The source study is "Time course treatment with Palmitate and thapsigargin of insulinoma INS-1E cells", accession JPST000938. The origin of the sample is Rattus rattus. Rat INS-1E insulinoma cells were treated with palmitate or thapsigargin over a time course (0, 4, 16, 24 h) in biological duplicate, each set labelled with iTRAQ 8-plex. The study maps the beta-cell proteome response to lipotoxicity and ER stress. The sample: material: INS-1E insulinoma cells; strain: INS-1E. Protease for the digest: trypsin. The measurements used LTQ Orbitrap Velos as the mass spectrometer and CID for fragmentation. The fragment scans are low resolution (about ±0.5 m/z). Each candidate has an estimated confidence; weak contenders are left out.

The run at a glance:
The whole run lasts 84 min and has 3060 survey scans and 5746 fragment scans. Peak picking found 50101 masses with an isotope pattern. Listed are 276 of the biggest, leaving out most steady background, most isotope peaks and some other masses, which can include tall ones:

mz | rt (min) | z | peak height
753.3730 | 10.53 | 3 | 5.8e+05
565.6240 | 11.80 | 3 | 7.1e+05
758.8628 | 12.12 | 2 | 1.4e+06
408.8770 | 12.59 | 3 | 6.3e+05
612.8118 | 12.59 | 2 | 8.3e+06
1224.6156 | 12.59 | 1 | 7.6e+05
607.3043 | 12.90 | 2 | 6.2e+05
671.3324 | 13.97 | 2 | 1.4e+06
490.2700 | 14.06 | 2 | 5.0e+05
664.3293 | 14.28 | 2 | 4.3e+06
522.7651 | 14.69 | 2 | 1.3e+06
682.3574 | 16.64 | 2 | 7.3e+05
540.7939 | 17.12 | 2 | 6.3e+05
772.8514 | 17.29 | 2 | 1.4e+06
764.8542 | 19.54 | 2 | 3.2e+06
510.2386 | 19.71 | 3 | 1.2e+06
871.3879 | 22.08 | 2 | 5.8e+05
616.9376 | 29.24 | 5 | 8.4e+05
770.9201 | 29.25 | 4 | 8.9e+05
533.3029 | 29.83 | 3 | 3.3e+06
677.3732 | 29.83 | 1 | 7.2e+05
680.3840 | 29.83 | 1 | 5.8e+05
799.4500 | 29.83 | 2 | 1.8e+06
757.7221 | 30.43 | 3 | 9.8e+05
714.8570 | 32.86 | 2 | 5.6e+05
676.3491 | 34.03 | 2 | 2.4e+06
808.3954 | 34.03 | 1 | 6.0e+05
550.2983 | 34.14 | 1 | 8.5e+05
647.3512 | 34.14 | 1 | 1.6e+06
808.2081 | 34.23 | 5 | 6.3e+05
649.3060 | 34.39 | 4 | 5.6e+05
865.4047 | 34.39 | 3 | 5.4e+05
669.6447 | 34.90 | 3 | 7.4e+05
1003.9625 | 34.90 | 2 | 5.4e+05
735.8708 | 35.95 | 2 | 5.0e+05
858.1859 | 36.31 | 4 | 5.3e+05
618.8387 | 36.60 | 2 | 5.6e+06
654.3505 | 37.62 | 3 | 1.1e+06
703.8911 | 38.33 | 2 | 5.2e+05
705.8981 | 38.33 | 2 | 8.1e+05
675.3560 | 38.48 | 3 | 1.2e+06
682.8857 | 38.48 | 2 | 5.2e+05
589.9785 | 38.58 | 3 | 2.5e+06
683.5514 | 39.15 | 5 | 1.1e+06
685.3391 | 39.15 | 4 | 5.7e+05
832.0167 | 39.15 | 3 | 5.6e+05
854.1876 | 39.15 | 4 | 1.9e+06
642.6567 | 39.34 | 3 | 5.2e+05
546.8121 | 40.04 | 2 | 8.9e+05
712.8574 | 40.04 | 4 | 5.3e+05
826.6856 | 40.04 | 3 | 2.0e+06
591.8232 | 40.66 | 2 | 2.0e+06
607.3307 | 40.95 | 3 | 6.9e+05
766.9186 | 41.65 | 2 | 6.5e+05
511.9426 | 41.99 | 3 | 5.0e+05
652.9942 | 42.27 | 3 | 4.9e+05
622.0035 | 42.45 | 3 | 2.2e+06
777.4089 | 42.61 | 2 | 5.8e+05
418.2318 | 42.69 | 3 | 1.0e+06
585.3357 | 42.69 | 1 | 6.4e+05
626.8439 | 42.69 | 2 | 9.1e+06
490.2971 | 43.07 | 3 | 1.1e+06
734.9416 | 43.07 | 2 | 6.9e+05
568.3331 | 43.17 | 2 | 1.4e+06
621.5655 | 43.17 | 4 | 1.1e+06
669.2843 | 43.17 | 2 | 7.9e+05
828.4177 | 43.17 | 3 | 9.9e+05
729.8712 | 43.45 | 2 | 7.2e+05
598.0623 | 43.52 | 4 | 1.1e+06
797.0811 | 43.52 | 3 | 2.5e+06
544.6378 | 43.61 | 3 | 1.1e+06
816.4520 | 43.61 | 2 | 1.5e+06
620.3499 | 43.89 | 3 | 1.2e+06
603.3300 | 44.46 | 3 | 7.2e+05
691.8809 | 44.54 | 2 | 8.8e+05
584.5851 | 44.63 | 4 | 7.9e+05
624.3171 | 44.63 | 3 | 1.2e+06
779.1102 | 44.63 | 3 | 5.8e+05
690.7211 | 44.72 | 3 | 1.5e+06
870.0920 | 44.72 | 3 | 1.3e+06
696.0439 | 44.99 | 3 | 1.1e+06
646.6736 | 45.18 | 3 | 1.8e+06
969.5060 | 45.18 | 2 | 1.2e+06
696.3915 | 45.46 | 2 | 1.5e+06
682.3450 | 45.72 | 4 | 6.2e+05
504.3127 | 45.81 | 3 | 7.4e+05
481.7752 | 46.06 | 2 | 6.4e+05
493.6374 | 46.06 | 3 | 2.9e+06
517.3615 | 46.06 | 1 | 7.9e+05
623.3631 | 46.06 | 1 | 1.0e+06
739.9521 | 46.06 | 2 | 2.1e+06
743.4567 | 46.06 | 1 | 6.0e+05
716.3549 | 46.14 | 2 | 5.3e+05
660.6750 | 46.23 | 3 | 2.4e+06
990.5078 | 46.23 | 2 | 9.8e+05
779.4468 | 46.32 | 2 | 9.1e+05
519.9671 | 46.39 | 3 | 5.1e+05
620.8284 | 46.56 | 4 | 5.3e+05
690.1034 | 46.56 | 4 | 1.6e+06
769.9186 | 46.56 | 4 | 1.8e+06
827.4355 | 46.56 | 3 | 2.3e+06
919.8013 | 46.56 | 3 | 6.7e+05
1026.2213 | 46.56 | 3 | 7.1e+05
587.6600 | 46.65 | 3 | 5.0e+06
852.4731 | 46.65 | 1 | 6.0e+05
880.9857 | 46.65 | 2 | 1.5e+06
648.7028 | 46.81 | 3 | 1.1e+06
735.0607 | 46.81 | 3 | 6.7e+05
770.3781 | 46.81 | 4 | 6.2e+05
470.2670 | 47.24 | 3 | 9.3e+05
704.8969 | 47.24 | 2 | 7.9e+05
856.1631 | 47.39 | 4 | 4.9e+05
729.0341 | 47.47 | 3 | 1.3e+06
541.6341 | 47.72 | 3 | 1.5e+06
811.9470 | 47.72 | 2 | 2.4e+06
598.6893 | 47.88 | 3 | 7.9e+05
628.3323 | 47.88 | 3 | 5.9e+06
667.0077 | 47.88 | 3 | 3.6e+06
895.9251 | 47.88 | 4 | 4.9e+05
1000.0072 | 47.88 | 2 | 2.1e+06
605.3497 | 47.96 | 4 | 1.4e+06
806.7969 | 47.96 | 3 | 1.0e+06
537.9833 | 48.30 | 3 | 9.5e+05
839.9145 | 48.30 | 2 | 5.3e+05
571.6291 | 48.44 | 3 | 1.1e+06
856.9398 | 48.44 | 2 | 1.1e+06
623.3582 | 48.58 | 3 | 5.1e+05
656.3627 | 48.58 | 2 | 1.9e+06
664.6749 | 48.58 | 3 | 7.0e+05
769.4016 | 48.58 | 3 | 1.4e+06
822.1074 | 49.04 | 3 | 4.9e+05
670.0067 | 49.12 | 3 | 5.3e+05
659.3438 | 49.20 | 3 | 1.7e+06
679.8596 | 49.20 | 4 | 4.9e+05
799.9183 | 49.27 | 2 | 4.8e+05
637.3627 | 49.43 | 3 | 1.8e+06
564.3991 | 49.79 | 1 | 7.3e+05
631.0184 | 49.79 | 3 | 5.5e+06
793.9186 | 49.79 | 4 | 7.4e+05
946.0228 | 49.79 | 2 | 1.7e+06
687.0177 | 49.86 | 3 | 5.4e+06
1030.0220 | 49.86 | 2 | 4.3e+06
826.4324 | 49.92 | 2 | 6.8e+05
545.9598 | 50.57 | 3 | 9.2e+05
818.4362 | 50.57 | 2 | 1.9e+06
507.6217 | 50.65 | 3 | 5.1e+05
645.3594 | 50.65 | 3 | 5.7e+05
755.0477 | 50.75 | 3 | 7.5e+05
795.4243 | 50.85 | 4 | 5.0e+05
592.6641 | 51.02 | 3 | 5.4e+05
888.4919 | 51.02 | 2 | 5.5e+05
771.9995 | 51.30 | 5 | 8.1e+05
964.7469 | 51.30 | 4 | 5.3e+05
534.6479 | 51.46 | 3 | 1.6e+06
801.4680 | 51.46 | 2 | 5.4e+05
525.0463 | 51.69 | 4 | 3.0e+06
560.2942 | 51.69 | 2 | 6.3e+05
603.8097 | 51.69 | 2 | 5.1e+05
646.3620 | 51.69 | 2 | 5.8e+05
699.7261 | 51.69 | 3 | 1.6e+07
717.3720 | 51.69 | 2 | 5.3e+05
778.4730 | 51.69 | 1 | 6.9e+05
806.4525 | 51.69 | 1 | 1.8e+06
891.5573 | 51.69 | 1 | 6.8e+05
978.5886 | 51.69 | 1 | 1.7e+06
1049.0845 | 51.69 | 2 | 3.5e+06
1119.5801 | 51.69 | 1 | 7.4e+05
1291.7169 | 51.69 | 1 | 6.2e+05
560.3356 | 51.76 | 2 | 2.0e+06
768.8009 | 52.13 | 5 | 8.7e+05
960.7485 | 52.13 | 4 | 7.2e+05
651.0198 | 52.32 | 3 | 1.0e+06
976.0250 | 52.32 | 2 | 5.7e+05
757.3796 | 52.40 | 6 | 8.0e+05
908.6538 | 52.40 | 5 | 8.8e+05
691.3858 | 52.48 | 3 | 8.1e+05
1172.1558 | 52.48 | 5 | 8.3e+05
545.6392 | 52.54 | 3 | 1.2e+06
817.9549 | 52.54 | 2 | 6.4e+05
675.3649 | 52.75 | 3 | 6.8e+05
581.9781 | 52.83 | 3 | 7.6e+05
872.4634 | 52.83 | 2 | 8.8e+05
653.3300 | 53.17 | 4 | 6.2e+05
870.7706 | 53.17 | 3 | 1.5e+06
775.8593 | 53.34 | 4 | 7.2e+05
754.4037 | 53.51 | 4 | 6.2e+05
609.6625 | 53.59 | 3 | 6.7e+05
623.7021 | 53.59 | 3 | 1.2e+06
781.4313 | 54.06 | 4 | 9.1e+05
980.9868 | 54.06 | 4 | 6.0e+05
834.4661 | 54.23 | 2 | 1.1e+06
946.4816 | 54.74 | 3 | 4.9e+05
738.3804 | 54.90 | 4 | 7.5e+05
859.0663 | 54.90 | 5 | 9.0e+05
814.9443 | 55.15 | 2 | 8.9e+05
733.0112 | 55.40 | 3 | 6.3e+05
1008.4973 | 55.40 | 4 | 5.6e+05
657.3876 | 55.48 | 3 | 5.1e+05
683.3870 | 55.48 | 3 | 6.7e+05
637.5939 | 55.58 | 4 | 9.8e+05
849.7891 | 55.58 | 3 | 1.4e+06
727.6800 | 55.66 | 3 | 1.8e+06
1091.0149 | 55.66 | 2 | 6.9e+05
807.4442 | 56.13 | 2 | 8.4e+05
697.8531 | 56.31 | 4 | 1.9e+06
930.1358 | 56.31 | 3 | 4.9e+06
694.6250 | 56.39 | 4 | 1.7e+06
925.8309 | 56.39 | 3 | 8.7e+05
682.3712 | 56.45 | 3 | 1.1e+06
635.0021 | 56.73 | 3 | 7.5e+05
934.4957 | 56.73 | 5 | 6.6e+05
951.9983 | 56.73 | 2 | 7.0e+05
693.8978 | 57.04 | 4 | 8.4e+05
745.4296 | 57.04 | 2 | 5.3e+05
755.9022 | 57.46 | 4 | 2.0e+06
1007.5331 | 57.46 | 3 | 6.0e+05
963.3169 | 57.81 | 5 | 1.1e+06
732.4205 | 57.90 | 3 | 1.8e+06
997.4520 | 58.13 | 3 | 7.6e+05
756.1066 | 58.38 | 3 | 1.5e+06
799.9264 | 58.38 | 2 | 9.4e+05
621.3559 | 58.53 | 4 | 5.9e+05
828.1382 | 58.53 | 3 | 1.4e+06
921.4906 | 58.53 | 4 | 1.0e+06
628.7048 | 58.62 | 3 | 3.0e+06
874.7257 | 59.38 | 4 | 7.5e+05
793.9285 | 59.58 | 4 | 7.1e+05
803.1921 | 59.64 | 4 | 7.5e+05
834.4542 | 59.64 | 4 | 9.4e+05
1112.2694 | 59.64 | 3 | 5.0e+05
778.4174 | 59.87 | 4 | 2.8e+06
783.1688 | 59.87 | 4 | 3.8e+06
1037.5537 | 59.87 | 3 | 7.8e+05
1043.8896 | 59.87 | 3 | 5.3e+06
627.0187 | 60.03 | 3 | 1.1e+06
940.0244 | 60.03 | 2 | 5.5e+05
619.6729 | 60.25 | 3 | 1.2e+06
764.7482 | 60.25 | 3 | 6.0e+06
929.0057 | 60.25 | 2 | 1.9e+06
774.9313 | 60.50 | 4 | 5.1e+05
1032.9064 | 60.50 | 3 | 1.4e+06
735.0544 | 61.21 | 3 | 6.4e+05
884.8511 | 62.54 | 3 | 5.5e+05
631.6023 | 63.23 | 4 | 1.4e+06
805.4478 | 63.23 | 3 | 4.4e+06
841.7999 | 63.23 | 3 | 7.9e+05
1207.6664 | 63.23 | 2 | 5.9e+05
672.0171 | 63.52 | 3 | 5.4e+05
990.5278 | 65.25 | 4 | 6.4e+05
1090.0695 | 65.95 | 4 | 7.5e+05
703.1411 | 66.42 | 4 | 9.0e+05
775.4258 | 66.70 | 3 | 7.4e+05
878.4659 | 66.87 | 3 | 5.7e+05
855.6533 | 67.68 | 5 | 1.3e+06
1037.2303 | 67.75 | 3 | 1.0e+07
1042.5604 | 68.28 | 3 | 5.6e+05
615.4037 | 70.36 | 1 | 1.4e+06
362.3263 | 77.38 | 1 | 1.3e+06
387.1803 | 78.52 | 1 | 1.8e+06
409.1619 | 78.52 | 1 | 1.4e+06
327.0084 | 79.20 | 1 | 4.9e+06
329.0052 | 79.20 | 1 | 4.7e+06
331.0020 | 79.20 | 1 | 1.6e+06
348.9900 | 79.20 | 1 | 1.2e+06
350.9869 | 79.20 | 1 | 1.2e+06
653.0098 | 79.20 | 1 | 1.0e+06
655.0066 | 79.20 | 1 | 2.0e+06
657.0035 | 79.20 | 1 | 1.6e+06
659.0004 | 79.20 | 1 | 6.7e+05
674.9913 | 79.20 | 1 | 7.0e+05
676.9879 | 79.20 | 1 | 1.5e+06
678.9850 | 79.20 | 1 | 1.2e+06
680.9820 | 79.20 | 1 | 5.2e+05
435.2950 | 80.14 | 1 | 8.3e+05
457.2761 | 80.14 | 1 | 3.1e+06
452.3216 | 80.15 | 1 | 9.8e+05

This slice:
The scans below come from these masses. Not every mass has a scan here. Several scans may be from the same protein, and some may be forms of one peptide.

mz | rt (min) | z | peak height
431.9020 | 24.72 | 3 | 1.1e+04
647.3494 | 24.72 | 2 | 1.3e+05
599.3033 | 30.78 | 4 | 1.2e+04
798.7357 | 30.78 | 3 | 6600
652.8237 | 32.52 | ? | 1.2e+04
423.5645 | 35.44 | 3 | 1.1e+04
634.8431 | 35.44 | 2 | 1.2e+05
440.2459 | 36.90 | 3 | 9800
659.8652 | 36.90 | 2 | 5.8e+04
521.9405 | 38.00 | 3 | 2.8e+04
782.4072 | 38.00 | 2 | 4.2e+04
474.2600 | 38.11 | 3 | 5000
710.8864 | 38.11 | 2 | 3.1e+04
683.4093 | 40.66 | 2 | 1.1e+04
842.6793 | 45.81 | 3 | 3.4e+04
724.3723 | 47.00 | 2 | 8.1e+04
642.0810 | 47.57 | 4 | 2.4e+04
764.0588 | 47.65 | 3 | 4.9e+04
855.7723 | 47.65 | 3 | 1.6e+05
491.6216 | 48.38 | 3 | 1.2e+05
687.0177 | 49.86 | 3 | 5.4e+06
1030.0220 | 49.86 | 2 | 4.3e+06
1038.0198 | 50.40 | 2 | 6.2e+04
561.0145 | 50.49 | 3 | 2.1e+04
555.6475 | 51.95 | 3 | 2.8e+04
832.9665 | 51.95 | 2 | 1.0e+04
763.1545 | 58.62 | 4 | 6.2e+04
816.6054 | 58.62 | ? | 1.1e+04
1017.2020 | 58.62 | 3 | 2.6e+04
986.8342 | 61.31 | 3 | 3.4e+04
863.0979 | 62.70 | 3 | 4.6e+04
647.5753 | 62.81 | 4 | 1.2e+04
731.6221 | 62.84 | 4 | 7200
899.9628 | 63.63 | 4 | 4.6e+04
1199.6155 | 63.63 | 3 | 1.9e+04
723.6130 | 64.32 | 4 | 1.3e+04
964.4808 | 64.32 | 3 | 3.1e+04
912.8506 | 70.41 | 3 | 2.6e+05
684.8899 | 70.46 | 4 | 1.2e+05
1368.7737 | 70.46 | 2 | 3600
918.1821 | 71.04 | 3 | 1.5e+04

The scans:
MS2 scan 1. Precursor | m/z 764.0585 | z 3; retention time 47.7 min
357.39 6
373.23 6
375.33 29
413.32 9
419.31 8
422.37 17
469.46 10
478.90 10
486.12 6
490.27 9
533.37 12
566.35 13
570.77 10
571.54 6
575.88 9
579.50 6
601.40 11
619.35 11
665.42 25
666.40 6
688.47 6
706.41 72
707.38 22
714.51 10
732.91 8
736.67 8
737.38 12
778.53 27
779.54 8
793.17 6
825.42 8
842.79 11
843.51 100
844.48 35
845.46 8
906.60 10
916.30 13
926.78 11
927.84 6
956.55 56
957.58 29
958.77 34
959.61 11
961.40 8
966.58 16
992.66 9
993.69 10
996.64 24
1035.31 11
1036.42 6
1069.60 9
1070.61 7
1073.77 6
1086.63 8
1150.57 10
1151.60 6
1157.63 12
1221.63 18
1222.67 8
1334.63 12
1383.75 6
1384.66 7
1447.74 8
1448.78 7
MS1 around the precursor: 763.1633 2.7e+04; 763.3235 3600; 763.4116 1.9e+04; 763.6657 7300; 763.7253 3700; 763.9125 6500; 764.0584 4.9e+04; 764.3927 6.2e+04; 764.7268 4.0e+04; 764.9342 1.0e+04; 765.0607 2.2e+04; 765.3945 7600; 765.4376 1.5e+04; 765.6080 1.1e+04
Proposed peptide: [iTRAQ8plex]-NM[Oxidation]VLQEDAILHSEDSLR, probability 0.99
Peak annotations: 843.51 y7 | 706.41 y6 | 956.55 y8 | 844.48 y7 M+1 | 958.77 b14++ | 375.33 y3 | 957.58 y8 M+1 | 778.53 b4 | 665.42 b3 | 707.38 y6 M+1 | 1221.63 b8 | 422.37 y7++ | 566.35 b2 | 1334.63 b9 | 601.40 y5-H2O | 619.35 y5 | 1150.57 b7 | 906.60 b5 | 570.77 y10++ | 478.90 y8++ | 490.27 y4 | 1069.60 y9 | 575.88 y15+++ or b7++ | 1447.74 b10 | 779.54 b4 M+1 | 419.31 b1 | 1222.67 b8 M+1 | 825.42 y7-H2O | 1384.66 y12 | 1070.61 y9 M+1 | 1448.78 b10 M+1 | 666.40 b3 M+1 | 793.17 b11++ | 1151.60 b7 M+1 | 688.47 y6-H2O

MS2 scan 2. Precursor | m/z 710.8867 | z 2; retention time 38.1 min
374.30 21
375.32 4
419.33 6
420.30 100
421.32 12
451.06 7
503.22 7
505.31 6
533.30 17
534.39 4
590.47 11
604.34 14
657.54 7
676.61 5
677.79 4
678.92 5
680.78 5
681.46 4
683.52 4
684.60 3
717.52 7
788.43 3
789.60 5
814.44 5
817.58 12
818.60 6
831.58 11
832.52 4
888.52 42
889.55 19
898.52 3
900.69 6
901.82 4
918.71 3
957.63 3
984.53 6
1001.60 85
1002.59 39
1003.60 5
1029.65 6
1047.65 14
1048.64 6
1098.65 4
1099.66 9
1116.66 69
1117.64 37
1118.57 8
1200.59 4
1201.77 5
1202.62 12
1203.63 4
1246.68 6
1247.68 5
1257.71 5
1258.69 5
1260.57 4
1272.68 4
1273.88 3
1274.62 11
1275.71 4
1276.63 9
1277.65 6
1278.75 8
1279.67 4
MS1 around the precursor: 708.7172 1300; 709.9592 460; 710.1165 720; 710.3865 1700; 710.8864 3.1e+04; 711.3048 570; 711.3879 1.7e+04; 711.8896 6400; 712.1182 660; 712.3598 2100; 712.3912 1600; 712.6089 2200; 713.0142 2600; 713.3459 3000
Proposed peptide: [iTRAQ8plex]-DLGNLTEAQR, probability 0.99
Peak annotations: 420.30 b1 | 1001.60 y9 | 888.52 y8 | 1002.59 y9 M+1 | 374.30 y3 | 889.55 y8 M+1 | 533.30 b2 | 1047.65 b7 | 604.34 y5 | 817.58 b5 | 421.32 b1 M+1 | 590.47 b3 | 831.58 y7 | 717.52 y6 | 503.22 y4 | 1029.65 b7-H2O | 1246.68 b9 | 818.60 b5 M+1 | 1048.64 b7 M+1 | 984.53 y9-NH3 | 505.31 a2 | 1247.68 b9 M+1 | 814.44 y7-NH3 | 534.39 b2 M+1 | 375.32 y3 M+1 | 832.52 y7 M+1 | 918.71 b6

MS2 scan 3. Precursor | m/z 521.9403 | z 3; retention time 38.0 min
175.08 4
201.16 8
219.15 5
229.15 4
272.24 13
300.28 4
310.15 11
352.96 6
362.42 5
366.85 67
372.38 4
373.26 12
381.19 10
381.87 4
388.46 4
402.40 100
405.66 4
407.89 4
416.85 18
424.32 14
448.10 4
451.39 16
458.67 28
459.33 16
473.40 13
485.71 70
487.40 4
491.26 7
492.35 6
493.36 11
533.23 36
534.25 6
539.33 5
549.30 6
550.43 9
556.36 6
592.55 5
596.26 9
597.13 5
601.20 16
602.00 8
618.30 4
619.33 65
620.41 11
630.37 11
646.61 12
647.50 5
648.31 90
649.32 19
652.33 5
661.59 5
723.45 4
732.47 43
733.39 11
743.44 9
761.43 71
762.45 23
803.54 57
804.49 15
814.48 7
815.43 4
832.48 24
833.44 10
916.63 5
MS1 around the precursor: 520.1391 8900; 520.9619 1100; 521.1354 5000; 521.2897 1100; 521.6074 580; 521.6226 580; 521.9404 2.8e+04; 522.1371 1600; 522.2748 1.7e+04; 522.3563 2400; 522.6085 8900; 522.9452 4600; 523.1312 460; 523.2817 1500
Proposed peptide: [iTRAQ8plex]-GEQIALDC[Carbamidomethyl]TPR, probability 0.99
Peak annotations: 402.40 b5++ | 648.31 y5 | 761.43 y6 | 366.85 b4++ | 619.33 b3 | 803.54 b5 | 732.47 b4 | 533.23 y4 | 832.48 y7 | 762.45 y6 M+1 | 649.32 y5 M+1 | 416.85 y7++ | 804.49 b5 M+1 | 473.40 y8++ or b2-H2O | 272.24 y2 | 373.26 y3 | 620.41 b3 M+1 | 733.39 b4 M+1 | 381.19 y6++ | 833.44 y7 M+1 | 743.44 y6-H2O | 596.26 b8++ | 491.26 b2 | 814.48 y7-H2O | 534.25 y4 M+1 | 916.63 b6 | 362.42 b1 | 175.08 y1

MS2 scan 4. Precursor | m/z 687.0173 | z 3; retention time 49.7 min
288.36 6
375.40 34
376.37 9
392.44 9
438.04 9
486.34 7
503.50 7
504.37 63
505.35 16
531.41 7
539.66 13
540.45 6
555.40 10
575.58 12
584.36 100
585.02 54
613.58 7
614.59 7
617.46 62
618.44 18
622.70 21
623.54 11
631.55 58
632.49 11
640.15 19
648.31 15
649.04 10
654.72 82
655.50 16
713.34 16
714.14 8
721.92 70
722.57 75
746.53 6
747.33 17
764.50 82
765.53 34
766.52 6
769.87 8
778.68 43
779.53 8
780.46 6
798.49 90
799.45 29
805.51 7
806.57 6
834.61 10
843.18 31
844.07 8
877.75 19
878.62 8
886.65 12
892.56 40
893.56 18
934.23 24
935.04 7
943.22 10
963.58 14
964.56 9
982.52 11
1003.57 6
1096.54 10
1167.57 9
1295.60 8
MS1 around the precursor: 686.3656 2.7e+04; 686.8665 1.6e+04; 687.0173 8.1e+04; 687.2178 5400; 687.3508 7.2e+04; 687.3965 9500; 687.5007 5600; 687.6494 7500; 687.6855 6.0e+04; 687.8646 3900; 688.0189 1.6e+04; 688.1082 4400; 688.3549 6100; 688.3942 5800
Proposed peptide: [iTRAQ8plex]-SYQDPSNAQFLESIR, probability 0.99
Peak annotations: 584.36 b8++ | 798.49 b4 | 764.50 y6 | 721.92 b10++ | 504.37 y4 | 617.46 y5 | 631.55 y11++ | 778.68 b11++ | 892.56 y7 | 375.40 y3 | 765.53 y6 M+1 | 843.18 b12++ | 799.45 b4 M+1 | 934.23 b14-H2O++ | 618.44 y5 M+1 | 893.56 y7 M+1 | 505.35 y4 M+1 | 648.31 b9++ | 963.58 y8 | 539.66 y9++ | 886.65 b13++ | 575.58 b8-H2O++ | 982.52 b6 | 1096.54 b7 | 555.40 b2 | 943.22 b14++ | 834.61 y14++ | 1167.57 b8 | 376.37 y3 M+1 | 392.44 b1 | 438.04 y7-H2O++ | 1295.60 b9 | 486.34 y4-H2O | 288.36 y2 | 746.53 y6-H2O

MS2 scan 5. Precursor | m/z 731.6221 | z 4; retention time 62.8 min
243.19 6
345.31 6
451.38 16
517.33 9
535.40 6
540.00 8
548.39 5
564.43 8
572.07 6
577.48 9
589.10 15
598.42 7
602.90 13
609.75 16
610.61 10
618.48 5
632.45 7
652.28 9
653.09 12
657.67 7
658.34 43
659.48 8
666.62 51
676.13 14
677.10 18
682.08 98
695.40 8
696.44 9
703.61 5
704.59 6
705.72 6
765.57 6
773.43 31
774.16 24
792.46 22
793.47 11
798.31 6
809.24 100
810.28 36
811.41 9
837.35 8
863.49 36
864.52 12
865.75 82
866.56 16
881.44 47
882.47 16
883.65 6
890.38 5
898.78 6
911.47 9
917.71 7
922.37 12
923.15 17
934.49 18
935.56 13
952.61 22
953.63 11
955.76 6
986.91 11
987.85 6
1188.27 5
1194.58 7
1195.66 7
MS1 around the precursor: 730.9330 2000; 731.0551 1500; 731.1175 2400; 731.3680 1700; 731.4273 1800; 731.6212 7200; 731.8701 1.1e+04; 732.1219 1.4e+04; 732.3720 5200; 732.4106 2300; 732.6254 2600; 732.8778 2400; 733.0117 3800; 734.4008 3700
Proposed peptide: no reliable match

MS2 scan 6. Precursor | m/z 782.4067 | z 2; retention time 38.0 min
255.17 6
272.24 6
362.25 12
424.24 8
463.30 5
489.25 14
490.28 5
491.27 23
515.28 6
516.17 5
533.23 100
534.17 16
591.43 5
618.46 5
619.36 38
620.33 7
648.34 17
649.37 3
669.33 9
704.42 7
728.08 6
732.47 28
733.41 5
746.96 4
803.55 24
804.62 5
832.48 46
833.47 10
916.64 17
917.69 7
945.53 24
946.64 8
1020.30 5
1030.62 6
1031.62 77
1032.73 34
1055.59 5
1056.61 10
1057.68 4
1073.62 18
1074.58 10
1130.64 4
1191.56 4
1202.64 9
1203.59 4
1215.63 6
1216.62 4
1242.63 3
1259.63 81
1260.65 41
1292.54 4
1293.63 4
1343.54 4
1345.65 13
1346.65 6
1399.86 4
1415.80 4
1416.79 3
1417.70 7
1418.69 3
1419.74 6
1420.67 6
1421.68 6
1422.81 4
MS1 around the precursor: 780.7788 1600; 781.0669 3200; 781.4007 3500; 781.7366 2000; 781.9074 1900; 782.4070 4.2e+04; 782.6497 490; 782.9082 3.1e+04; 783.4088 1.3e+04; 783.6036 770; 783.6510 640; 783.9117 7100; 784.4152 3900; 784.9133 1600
Same neutral mass as scan 3, at another charge and at about the same time. Recurring here: that scan's b3, b4, b5, b6, y2, y4, y5 and y7.
Proposed peptide: [iTRAQ8plex]-GEQIALDC[Carbamidomethyl]TPR, probability 0.99
Peak annotations: 533.23 y4 | 1031.62 b7 | 832.48 y7 | 619.36 b3 | 1032.73 b7 M+1 | 732.47 b4 | 945.53 y8 | 803.55 b5 | 491.27 b2 | 1073.62 y9 | 648.34 y5 | 916.64 b6 | 534.17 y4 M+1 | 362.25 b1 | 833.47 y7 M+1 | 1074.58 y9 M+1 | 1056.61 y9-NH3 | 1202.64 y10 | 946.64 y8 M+1 | 620.33 b3 M+1 | 704.42 a4 | 917.69 b6 M+1 | 515.28 y4-H2O | 272.24 y2 | 255.17 y2-NH3 | 463.30 a2 | 733.41 b4 M+1 | 804.62 b5 M+1 | 591.43 a3 | 1055.59 y9-H2O | 1191.56 b8 | 1057.68 y9-NH3 M+1 | 1203.59 y10 M+1 | 649.37 y5 M+1

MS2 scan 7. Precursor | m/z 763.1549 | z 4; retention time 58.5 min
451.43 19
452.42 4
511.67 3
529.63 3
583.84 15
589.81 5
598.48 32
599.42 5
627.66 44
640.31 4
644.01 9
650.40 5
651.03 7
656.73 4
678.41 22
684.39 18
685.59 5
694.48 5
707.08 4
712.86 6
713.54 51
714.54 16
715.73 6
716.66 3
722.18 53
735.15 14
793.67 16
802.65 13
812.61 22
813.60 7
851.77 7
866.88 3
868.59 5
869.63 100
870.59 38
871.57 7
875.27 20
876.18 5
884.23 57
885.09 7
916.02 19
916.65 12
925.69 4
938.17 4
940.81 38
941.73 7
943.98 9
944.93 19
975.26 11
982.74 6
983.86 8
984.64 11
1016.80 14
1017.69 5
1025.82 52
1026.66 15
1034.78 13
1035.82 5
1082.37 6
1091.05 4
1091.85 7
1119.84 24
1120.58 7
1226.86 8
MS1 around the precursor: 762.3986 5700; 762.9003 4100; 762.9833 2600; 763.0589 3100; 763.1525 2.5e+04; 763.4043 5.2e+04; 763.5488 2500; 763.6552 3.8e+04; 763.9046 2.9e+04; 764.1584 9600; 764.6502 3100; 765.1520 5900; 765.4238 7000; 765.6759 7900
Proposed peptide: [iTRAQ8plex]-LRFADDTYTESYISTIGVDFK[iTRAQ8plex], probability 0.99
Peak annotations: 869.63 y5 | 884.23 b12++ | 1025.82 b15-H2O++ | 713.54 y3 | 940.81 b13++ | 870.59 y5 M+1 | 598.48 y2 | 1119.84 b17++ | 812.61 y4 | 875.27 b12-H2O++ | 451.43 y1 | 793.67 b11-H2O++ | 714.54 y3 M+1 | 1034.78 b15++ | 802.65 b11++ | 975.26 b14-H2O++ | 644.01 b8++ | 1226.86 b19++ | 813.60 y4 M+1 | 982.74 y6 | 599.42 y2 M+1 | 694.48 b9++ | 452.42 y1 M+1

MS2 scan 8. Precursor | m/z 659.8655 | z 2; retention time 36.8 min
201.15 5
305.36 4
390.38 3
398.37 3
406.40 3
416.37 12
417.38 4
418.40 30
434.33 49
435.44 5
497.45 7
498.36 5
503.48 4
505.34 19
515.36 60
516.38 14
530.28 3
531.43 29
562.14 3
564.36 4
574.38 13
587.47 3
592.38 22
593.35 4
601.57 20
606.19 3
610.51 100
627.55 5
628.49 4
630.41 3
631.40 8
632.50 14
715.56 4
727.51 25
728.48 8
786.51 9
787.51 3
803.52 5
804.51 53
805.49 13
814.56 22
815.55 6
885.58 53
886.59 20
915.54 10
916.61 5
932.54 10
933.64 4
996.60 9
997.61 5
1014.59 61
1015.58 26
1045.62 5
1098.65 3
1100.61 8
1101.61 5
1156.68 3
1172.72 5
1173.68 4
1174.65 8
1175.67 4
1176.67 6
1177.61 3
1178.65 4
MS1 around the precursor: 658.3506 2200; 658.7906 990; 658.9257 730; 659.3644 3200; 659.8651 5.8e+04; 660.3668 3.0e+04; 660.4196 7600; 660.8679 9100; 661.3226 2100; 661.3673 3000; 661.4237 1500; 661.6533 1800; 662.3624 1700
Proposed peptide: [iTRAQ8plex]-EASPDQIRV, probability 0.99
Peak annotations: 515.36 y4 | 804.51 b5 | 885.58 y8 | 434.33 b1 | 727.51 y6 | 592.38 b3 | 814.56 y7 | 886.59 y8 M+1 | 601.57 b8++ | 505.34 b2 | 516.38 y4 M+1 | 805.49 b5 M+1 | 574.38 b3-H2O | 932.54 b6 | 915.54 b6-NH3 | 786.51 b5-H2O | 728.48 y6 M+1 | 815.55 y7 M+1 | 1045.62 b7 | 435.44 b1 M+1 | 916.61 b6-NH3 M+1 | 564.36 a3 | 933.64 b6 M+1 | 593.35 b3 M+1 | 630.41 y5 | 787.51 b5-H2O M+1 | 406.40 a1

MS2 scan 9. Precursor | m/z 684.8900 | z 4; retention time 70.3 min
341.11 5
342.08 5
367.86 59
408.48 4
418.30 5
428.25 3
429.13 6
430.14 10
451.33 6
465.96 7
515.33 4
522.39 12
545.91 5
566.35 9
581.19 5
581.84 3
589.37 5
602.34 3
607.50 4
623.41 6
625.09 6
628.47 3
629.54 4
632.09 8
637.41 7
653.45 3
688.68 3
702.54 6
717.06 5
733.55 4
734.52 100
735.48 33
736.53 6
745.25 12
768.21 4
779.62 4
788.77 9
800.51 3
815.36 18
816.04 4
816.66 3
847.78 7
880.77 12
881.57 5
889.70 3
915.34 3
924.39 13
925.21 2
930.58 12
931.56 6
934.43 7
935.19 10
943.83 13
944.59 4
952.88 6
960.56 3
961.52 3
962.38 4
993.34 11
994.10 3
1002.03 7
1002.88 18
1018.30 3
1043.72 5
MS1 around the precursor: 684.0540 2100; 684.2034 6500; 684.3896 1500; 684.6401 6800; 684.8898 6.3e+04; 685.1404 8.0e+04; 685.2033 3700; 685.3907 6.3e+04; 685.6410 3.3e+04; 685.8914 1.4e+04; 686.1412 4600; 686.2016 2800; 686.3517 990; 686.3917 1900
Proposed peptide: [iTRAQ8plex]-IGNILDLC[Carbamidomethyl]TALSALSGVPADK[iTRAQ8plex], probability 0.99
Peak annotations: 734.52 y4 | 367.86 y4++ | 735.48 y4 M+1 | 924.39 b15++ | 943.83 b16-H2O++ | 930.58 b6 | 880.77 b14++ | 745.25 b11++ | 522.39 b7++ | 993.34 b17-H2O++ | 788.77 b12++ | 566.35 y2 | 637.41 y3 | 702.54 b4 | 931.56 b6 M+1 | 451.33 y1 | 1043.72 b7 | 717.06 y12++ | 418.30 b1 | 589.37 b3 | 960.56 y7-NH3

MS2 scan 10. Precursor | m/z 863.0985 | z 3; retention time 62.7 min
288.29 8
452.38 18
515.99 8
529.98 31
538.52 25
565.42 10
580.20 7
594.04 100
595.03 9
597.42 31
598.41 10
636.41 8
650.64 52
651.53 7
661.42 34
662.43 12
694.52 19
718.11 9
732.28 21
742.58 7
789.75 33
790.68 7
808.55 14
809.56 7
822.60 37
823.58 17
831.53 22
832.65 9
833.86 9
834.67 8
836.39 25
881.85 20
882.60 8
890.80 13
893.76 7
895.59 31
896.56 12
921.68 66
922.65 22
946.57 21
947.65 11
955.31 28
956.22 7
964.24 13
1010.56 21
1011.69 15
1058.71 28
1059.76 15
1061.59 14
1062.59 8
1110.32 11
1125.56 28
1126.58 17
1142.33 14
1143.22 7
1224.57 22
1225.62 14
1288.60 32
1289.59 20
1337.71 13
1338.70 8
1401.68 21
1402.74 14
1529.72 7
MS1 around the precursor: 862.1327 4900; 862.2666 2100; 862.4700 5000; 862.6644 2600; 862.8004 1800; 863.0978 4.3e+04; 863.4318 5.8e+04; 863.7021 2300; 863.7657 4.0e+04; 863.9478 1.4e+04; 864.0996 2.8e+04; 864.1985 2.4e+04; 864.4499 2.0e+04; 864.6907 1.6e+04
Proposed peptide: [iTRAQ8plex]-FLEQVHQLYDDSFPM[Oxidation]EIR, probability 0.99
Peak annotations: 594.04 b7++ | 921.68 b5 | 650.64 b8++ | 822.60 b4 | 661.42 y5 | 789.75 b10++ | 1288.60 y10 | 529.98 b6++ | 895.59 y7 | 1125.56 y9 | 1058.71 b6 | 955.31 b13-H2O++ | 922.65 b5 M+1 | 732.28 b9++ | 1010.56 y8 | 1401.68 y11 | 1289.59 y10 M+1 | 694.52 b3 | 452.38 b1 | 1126.58 y9 M+1 | 823.58 b4 M+1 | 1059.76 b6 M+1 | 1011.69 y8 M+1 | 808.55 y6 | 1402.74 y11 M+1 | 964.24 b13++ | 890.80 b12++ | 662.43 y5 M+1 | 896.56 y7 M+1 | 565.42 b2 | 288.29 y2 | 893.76 a5 | 1529.72 y12 | 809.56 y6 M+1

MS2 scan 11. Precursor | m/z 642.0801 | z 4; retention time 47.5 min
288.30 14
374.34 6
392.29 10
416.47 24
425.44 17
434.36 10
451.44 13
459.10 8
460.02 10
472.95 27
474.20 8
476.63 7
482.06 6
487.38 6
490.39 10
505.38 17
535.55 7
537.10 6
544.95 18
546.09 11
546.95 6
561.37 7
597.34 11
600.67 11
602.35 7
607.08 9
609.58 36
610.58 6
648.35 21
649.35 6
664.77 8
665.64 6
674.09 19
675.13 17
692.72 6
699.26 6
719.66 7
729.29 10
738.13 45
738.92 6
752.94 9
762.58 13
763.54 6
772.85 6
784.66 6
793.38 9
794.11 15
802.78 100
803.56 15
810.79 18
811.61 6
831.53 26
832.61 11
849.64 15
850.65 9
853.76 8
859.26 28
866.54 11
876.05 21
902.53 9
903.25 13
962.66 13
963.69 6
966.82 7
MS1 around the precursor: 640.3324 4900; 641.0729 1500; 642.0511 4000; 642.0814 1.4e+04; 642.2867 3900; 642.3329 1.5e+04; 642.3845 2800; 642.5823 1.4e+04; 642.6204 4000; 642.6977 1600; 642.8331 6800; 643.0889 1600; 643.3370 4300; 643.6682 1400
Proposed peptide: [iTRAQ8plex]-SIEQSIEQEEGLNRSSADLR, probability 0.99
Peak annotations: 802.78 y14++ | 738.13 y13++ | 609.58 y11++ | 859.26 y15++ | 831.53 b5-H2O | 648.35 y6 | 674.09 y12++ | 544.95 y10++ | 505.38 b2 | 849.64 b5 | 288.30 y2 | 962.66 b6 | 762.58 b4 | 832.61 b5-H2O M+1 | 460.02 y8++ | 392.29 b1 | 902.53 y16++ | 850.65 b5 M+1 | 561.37 y5 | 487.38 b2-H2O | 963.69 b6 M+1 | 763.54 b4 M+1 | 649.35 y6 M+1

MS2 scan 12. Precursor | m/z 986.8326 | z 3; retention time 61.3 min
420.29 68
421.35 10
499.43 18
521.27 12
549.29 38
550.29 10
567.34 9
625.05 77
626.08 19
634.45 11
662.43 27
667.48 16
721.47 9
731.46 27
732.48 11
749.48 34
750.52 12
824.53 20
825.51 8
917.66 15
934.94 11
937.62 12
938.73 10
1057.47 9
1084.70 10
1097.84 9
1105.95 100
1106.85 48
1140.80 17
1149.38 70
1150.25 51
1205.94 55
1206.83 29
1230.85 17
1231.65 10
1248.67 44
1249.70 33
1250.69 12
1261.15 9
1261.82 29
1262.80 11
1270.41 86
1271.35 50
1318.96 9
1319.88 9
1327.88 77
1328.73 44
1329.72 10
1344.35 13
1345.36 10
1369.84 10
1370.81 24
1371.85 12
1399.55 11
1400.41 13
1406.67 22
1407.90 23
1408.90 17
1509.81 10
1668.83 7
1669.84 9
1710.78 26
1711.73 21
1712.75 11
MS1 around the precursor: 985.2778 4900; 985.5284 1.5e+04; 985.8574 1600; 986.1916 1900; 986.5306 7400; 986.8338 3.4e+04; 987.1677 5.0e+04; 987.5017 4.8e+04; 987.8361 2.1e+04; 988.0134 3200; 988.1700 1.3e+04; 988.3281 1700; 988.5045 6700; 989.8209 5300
Proposed peptide: [iTRAQ8plex]-DELSPASSGNAVYDFFIGRELNPR, probability 0.99
Peak annotations: 1105.95 y20++ | 1270.41 y23++ | 625.05 y10++ | 1149.38 y21++ | 420.29 b1 | 1205.94 y22++ | 1248.67 y10 | 549.29 b2 | 749.48 b4 | 1249.70 y10 M+1 | 662.43 b3 | 731.46 b4-H2O or y20-H2O+++ | 1710.78 b14 | 1711.73 b14 M+1 | 824.53 y7-NH3 | 499.43 y4 | 1230.85 b20++ | 667.48 b11++ | 917.66 b6 | 1344.35 b22++ | 750.52 b4 M+1 | 521.27 a2 | 937.62 y8-NH3 | 934.94 y16++ | 634.45 a3 | 550.29 b2 M+1 | 1509.81 y12-NH3 | 1084.70 y9-NH3 | 421.35 b1 M+1 | 1261.15 y23-H2O++ | 1057.47 y19++ | 721.47 a4 | 825.51 y7-NH3 M+1

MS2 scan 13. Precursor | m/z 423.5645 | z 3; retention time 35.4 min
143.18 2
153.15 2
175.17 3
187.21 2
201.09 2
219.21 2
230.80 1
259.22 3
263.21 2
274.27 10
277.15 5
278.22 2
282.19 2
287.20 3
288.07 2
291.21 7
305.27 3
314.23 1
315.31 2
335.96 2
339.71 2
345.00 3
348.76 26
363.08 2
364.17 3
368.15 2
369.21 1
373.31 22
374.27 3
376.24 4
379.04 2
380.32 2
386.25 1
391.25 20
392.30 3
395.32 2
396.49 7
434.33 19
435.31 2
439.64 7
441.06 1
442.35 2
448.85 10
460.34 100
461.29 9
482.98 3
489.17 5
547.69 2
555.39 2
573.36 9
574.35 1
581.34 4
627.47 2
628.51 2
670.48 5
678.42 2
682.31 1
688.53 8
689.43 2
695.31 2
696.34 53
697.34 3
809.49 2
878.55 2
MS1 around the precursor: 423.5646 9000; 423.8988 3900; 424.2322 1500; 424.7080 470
Proposed peptide: [iTRAQ8plex]-EM[Oxidation]DLSVVR, probability 0.99
Peak annotations: 460.34 y4 | 696.34 b3 | 348.76 b3++ | 373.31 y3 | 434.33 b1 | 274.27 y2 | 448.85 b5++ | 461.29 y4 M+1 | 573.36 y5 | 688.53 y6 | 670.48 y6-H2O | 581.34 b2 | 374.27 y3 M+1 | 697.34 b3 M+1 | 175.17 y1 | 287.20 y5++ | 678.42 b3-H2O | 555.39 y5-H2O | 809.49 b4 | 689.43 y6 M+1 | 435.31 b1 M+1 | 574.35 y5 M+1

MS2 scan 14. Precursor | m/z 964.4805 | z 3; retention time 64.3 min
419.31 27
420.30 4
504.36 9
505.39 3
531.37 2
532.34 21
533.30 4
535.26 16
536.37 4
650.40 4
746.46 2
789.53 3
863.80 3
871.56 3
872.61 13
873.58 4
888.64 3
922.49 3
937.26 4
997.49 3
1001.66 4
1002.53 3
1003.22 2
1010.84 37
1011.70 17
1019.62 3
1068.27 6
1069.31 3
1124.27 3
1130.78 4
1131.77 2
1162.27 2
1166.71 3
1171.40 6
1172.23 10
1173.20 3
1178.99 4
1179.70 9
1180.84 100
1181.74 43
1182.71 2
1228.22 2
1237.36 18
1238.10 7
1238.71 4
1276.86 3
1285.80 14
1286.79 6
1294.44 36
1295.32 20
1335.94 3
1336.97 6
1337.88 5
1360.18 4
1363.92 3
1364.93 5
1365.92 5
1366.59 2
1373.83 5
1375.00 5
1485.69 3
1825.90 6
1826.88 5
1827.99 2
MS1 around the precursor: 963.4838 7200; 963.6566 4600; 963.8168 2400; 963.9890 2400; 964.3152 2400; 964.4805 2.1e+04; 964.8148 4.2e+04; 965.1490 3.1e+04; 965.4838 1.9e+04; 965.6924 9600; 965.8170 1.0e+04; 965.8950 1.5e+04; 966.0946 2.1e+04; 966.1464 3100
Proposed peptide: [iTRAQ8plex]-NIPQDFFTFNSEEIVRDLSC[Carbamidomethyl]R, probability 0.99
Peak annotations: 1180.84 y19++ | 1010.84 y16++ | 419.31 b1 | 532.34 b2 | 1237.36 y20++ | 535.26 y4 | 872.61 b5 | 504.36 a2 | 1068.27 y17++ | 650.40 y5 | 420.30 b1 M+1 | 533.30 b2 M+1 | 873.58 b5 M+1 | 536.37 y4 M+1 | 1019.62 b6 | 1166.71 b7

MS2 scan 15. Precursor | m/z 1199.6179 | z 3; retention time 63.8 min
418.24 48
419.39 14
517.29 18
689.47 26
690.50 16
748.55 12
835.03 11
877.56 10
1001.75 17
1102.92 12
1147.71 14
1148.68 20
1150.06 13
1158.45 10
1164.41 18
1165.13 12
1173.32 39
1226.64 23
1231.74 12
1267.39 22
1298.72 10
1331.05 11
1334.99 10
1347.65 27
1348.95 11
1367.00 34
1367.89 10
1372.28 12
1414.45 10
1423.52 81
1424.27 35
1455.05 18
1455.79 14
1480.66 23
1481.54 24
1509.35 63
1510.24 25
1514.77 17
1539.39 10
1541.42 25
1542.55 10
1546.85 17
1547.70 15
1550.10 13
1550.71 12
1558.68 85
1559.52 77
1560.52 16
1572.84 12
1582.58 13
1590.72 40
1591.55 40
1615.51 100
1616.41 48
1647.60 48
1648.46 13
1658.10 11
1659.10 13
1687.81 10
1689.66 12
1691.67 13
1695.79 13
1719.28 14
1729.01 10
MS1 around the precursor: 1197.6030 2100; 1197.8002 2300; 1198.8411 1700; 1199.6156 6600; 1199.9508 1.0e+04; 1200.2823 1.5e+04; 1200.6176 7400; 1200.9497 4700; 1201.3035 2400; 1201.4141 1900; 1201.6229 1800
Proposed peptide: [iTRAQ8plex]-IVGDLAQFM[Oxidation]VQNGLSRAEAEAQAEELSFPR, probability 0.90
Peak annotations: 418.24 b1 | 1590.72 y29++ | 1347.65 y12 | 689.47 b4 | 1148.68 b8 | 517.29 b2 | 1455.05 y26++ | 1001.75 b7 | 1147.71 y10 | 748.55 y6 | 877.56 y7 | 1298.72 y23++

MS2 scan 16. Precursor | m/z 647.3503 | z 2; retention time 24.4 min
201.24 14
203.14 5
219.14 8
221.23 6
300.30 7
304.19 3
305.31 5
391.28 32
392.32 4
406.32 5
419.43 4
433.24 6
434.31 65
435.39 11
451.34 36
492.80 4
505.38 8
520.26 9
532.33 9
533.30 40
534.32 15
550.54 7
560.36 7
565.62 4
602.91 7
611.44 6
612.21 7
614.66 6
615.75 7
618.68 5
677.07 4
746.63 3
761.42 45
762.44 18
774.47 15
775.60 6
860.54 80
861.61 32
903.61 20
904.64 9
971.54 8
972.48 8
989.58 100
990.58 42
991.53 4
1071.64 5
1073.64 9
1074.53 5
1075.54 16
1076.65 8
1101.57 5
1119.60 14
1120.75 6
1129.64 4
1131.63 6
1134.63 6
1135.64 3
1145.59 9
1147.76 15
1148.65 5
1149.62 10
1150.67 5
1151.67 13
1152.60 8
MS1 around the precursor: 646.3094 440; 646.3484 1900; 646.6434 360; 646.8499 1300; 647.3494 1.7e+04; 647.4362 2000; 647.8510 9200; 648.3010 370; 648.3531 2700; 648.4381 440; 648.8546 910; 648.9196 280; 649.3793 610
Proposed peptide: [iTRAQ8plex]-EVLQESER, probability 0.98
Peak annotations: 860.54 y7 | 434.31 b1 | 761.42 y6 | 533.30 b2 | 391.28 y3 | 861.61 y7 M+1 | 903.61 b5 | 762.44 y6 M+1 | 774.47 b4 | 534.32 b2 M+1 | 1119.60 b7 | 435.39 b1 M+1 | 904.64 b5 M+1 | 520.26 y4 | 972.48 b6-H2O | 505.38 a2 | 775.60 b4 M+1 | 1120.75 b7 M+1 | 406.32 a1 | 1101.57 b7-H2O | 392.32 y3 M+1 | 304.19 y2

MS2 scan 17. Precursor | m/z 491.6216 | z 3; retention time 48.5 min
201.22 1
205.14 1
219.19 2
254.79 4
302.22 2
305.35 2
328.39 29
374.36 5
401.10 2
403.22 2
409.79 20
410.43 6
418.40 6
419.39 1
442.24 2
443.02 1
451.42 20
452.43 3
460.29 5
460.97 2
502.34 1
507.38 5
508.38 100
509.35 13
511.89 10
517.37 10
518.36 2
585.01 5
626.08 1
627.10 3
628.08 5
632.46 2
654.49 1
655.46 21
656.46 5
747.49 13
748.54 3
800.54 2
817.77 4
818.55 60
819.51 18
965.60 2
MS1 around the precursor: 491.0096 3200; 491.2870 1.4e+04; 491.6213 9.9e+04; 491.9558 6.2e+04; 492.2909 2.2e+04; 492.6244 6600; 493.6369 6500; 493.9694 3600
Proposed peptide: [iTRAQ8plex]-LVDDAFGK[iTRAQ8plex], probability 0.99
Peak annotations: 508.38 y2 | 818.55 b5 | 328.39 y3++ | 655.46 y3 | 409.79 b5++ | 451.42 y1 | 819.51 b5 M+1 | 509.35 y2 M+1 | 747.49 b4 | 517.37 b2 | 511.89 b7++ | 418.40 b1 | 374.36 b4++ | 656.46 y3 M+1 | 254.79 y2++ | 452.43 y1 M+1 | 748.54 b4 M+1 | 518.36 b2 M+1 | 965.60 b6 | 632.46 b3 | 419.39 b1 M+1

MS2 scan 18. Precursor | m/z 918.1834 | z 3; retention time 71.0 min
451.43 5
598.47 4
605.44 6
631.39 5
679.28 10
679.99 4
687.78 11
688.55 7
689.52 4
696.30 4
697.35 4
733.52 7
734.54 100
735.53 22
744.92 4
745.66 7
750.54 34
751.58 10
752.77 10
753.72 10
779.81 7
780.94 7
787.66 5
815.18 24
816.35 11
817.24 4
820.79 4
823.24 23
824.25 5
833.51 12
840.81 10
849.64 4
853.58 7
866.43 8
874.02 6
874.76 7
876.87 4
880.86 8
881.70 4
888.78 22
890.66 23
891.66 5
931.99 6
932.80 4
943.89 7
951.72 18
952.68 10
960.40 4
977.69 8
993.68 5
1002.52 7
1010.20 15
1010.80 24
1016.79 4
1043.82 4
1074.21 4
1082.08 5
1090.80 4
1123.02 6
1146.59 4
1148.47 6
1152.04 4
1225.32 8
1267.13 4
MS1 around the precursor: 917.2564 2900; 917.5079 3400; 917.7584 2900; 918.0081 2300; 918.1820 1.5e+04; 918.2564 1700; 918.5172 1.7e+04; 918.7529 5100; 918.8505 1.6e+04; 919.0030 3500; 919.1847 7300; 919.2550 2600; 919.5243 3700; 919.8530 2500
Proposed peptide: no peptide assigned

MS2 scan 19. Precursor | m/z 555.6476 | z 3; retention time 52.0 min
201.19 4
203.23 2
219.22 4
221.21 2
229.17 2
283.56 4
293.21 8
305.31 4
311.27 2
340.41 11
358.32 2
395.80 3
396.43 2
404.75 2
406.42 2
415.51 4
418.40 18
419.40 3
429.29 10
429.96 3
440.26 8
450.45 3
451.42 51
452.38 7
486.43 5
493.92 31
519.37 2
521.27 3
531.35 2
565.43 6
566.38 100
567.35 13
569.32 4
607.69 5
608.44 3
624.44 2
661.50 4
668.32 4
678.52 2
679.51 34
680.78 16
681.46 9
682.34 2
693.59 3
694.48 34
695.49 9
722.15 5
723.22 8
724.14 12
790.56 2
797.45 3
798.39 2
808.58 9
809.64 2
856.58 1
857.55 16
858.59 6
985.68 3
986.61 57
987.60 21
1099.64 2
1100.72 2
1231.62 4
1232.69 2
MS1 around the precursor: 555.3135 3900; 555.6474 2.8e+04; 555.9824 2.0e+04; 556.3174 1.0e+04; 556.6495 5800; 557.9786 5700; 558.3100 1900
Proposed peptide: [iTRAQ8plex]-IEFYELDK[iTRAQ8plex], probability 0.90
Peak annotations: 566.38 y2 | 986.61 b5 | 451.42 y1 | 694.48 b3 | 679.51 y3 | 493.92 b5++ | 987.60 b5 M+1 | 418.40 b1 | 857.55 b4 | 567.35 y2 M+1 | 340.41 y3++ | 429.29 b4++ | 695.49 b3 M+1 | 808.58 y4 | 452.38 y1 M+1 | 858.59 b4 M+1 | 486.43 y5++ | 661.50 y3-H2O | 395.80 y4-H2O++ | 419.40 b1 M+1 | 809.64 y4 M+1 | 404.75 y4++ | 1099.64 b6

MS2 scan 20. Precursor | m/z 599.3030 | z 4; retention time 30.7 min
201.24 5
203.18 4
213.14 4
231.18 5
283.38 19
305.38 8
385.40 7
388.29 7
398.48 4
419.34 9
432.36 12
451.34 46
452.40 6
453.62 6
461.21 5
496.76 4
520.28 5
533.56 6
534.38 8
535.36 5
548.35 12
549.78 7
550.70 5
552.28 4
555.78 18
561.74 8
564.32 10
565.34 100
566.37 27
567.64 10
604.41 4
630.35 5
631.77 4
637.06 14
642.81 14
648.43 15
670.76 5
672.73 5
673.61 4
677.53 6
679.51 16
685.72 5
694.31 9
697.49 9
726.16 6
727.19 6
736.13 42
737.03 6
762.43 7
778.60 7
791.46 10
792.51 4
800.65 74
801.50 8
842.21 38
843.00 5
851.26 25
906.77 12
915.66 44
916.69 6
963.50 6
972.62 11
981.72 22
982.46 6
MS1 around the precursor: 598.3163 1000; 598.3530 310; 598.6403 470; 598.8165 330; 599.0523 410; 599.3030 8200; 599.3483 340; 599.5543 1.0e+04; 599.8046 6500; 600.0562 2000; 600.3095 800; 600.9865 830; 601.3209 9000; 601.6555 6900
Proposed peptide: [iTRAQ8plex]-NNDNTEEHVLETENK[iTRAQ8plex], probability 0.99
Peak annotations: 565.34 y2 | 800.65 b11++ | 451.34 y1 | 915.66 b13++ | 736.13 b10++ | 842.21 b12-H2O++ | 566.37 y2 M+1 | 851.26 b12++ | 283.38 y2++ | 679.51 b9++ | 648.43 b3 | 432.36 b5++ | 548.35 y2-NH3 | 972.62 b14++ | 791.46 b11-H2O++ | 419.34 b1 | 694.31 y3 | 561.74 b7++ | 762.43 b4 | 452.40 y1 M+1

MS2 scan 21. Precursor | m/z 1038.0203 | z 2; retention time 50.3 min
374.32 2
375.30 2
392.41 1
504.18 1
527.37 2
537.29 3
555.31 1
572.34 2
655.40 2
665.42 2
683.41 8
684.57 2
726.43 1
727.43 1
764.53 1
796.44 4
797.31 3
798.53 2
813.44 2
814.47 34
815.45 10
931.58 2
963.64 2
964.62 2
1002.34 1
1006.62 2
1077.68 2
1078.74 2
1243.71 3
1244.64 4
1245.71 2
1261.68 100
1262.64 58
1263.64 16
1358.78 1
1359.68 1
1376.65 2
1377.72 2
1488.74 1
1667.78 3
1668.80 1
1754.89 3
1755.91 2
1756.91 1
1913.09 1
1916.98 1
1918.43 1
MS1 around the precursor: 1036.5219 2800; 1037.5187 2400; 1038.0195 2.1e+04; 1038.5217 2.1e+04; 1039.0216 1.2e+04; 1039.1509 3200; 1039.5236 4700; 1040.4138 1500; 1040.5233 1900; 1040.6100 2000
Proposed peptide: no confident match

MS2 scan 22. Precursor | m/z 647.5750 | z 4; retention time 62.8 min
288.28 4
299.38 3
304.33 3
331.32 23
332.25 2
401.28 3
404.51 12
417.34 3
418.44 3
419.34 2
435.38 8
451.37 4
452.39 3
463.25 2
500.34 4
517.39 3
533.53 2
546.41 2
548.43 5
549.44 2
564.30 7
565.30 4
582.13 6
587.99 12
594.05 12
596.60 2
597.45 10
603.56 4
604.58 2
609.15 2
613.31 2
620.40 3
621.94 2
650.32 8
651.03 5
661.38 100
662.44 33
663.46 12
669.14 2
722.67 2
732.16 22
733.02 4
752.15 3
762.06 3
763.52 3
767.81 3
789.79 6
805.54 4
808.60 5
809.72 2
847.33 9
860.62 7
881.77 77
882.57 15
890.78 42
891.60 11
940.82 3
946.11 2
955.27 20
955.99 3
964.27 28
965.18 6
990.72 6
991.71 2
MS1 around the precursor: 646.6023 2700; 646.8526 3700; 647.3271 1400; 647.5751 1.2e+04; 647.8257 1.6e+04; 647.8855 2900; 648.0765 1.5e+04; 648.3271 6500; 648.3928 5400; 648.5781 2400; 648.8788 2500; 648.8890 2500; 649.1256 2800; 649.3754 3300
The same neutral mass as scan 10, in a different charge state and at about the same time. Recurring here: that scan's b7++, b8++, b9++, b12++, b13++, y2 and y5.
Proposed peptide: [iTRAQ8plex]-FLEQVHQLYDDSFPM[Oxidation]EIR, probability 0.65; alternatively [iTRAQ8plex]-FLEQVHQLYDDSFP[Oxidation]MEIR, probability 0.10; alternatively something unlisted, probability 0.25
Peak annotations (top candidate): 661.38 y5 | 881.77 b12-H2O++ | 890.78 b12++ | 662.44 y5 M+1 | 964.27 b13++ | 331.32 y5++ | 732.16 b9++ | 955.27 b13-H2O++ | 594.05 b7++ | 847.33 b11++ | 650.32 b8++ | 564.30 y4 | 288.28 y2 | 417.34 y3

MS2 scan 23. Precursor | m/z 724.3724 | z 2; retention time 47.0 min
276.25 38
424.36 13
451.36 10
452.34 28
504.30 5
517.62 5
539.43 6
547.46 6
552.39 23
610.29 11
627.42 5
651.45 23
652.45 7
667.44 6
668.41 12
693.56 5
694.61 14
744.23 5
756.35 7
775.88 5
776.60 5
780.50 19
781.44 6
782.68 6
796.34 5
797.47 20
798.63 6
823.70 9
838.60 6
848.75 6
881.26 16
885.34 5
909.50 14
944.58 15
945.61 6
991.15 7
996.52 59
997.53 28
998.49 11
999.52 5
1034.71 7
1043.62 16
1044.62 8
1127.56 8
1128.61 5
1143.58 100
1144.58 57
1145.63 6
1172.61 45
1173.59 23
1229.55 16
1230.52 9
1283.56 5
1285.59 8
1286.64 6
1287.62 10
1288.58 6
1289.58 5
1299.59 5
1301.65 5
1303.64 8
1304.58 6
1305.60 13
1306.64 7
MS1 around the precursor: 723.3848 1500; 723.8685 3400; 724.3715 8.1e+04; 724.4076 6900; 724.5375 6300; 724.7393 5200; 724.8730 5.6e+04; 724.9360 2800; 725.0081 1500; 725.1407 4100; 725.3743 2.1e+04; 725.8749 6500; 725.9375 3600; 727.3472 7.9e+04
Proposed peptide: [iTRAQ8plex]-FSEEFVETR, probability 0.99
Peak annotations: 996.52 y8 | 1172.61 b7 | 276.25 y2 | 452.34 b1 | 997.53 y8 M+1 | 1173.59 b7 M+1 | 651.45 y5 | 797.47 b4 | 780.50 y6 | 1043.62 b6 | 944.58 b5 | 909.50 y7 | 424.36 a1 | 668.41 b3 | 1044.62 b6 M+1 | 652.45 y5 M+1 | 539.43 b2 | 945.61 b5 M+1 | 781.44 y6 M+1 | 798.63 b4 M+1 | 504.30 y4

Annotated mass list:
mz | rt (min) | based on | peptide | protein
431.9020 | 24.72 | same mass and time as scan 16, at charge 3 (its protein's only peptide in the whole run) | [iTRAQ8plex]-EVLQESER | Tmpo (rests on one peptide)
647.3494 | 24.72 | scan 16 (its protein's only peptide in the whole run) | [iTRAQ8plex]-EVLQESER | Tmpo (rests on one peptide)
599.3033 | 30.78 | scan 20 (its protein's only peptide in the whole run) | [iTRAQ8plex]-NNDNTEEHVLETENK[iTRAQ8plex] | Bcap29 (rests on one peptide)
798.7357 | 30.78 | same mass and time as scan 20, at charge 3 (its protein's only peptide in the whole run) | [iTRAQ8plex]-NNDNTEEHVLETENK[iTRAQ8plex] | Bcap29 (rests on one peptide)
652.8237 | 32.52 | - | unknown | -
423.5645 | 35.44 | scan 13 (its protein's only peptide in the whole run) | [iTRAQ8plex]-EM[Oxidation]DLSVVR | Nfkb1 (rests on one peptide)
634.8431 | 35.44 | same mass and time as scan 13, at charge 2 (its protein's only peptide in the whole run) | [iTRAQ8plex]-EM[Oxidation]DLSVVR | Nfkb1 (rests on one peptide)
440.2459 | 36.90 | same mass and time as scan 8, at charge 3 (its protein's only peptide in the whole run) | [iTRAQ8plex]-EASPDQIRV | Gnptab (rests on one peptide)
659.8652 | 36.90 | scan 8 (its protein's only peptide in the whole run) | [iTRAQ8plex]-EASPDQIRV | Gnptab (rests on one peptide)
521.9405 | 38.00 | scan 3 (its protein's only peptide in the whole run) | [iTRAQ8plex]-GEQIALDC[Carbamidomethyl]TPR | Bcam (rests on one peptide)
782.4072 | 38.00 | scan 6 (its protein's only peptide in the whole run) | [iTRAQ8plex]-GEQIALDC[Carbamidomethyl]TPR | Bcam (rests on one peptide)
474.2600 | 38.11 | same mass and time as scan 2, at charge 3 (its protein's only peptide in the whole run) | [iTRAQ8plex]-DLGNLTEAQR | Stbd1 (rests on one peptide)
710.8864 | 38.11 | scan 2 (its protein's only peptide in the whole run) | [iTRAQ8plex]-DLGNLTEAQR | Stbd1 (rests on one peptide)
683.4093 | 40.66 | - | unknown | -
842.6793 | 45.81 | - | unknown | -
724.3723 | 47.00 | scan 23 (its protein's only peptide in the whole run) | [iTRAQ8plex]-FSEEFVETR | Snx30 (rests on one peptide)
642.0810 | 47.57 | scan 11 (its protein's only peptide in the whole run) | [iTRAQ8plex]-SIEQSIEQEEGLNRSSADLR | Stx1a (rests on one peptide)
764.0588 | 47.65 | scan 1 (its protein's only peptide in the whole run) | [iTRAQ8plex]-NM[Oxidation]VLQEDAILHSEDSLR | Borcs7 (rests on one peptide)
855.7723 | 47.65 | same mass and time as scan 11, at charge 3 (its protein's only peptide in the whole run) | [iTRAQ8plex]-SIEQSIEQEEGLNRSSADLR | Stx1a (rests on one peptide)
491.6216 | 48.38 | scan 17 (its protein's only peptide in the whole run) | [iTRAQ8plex]-LVDDAFGK[iTRAQ8plex] | Ints4 (rests on one peptide)
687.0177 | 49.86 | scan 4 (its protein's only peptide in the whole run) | [iTRAQ8plex]-SYQDPSNAQFLESIR | Nsfl1c (rests on one peptide)
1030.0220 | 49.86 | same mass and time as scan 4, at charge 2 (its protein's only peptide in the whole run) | [iTRAQ8plex]-SYQDPSNAQFLESIR | Nsfl1c (rests on one peptide)
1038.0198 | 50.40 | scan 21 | unknown | -
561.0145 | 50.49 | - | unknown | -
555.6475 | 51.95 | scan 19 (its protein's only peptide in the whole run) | [iTRAQ8plex]-IEFYELDK[iTRAQ8plex] | Pmm2 (rests on one peptide)
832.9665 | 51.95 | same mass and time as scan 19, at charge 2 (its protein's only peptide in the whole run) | [iTRAQ8plex]-IEFYELDK[iTRAQ8plex] | Pmm2 (rests on one peptide)
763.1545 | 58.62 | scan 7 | [iTRAQ8plex]-LRFADDTYTESYISTIGVDFK[iTRAQ8plex] | Rab1A (or a close relative)
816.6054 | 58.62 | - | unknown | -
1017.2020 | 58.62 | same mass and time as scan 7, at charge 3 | [iTRAQ8plex]-LRFADDTYTESYISTIGVDFK[iTRAQ8plex] | Rab1A (or a close relative)
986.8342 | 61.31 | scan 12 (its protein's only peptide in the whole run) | [iTRAQ8plex]-DELSPASSGNAVYDFFIGRELNPR | Lbr (rests on one peptide)
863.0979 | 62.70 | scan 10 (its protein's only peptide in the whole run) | [iTRAQ8plex]-FLEQVHQLYDDSFPM[Oxidation]EIR | Stat1 (rests on one peptide)
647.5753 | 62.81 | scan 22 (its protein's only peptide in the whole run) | [iTRAQ8plex]-FLEQVHQLYDDSFPM[Oxidation]EIR (uncertain) | Stat1, if the peptide is right (rests on one peptide)
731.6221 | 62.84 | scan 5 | unknown | -
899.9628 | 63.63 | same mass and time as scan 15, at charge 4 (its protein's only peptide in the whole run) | [iTRAQ8plex]-IVGDLAQFM[Oxidation]VQNGLSRAEAEAQAEELSFPR | Pc (rests on one peptide)
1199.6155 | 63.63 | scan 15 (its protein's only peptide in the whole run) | [iTRAQ8plex]-IVGDLAQFM[Oxidation]VQNGLSRAEAEAQAEELSFPR | Pc (rests on one peptide)
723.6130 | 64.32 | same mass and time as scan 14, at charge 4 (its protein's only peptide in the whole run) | [iTRAQ8plex]-NIPQDFFTFNSEEIVRDLSC[Carbamidomethyl]R | Enpp3 (rests on one peptide)
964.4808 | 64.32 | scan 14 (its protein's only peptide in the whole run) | [iTRAQ8plex]-NIPQDFFTFNSEEIVRDLSC[Carbamidomethyl]R | Enpp3 (rests on one peptide)
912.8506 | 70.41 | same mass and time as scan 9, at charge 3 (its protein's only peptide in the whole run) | [iTRAQ8plex]-IGNILDLC[Carbamidomethyl]TALSALSGVPADK[iTRAQ8plex] | Usp15 (rests on one peptide)
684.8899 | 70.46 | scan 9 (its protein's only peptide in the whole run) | [iTRAQ8plex]-IGNILDLC[Carbamidomethyl]TALSALSGVPADK[iTRAQ8plex] | Usp15 (rests on one peptide)
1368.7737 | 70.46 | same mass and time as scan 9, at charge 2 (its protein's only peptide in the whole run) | [iTRAQ8plex]-IGNILDLC[Carbamidomethyl]TALSALSGVPADK[iTRAQ8plex] | Usp15 (rests on one peptide)
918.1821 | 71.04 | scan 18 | unknown | -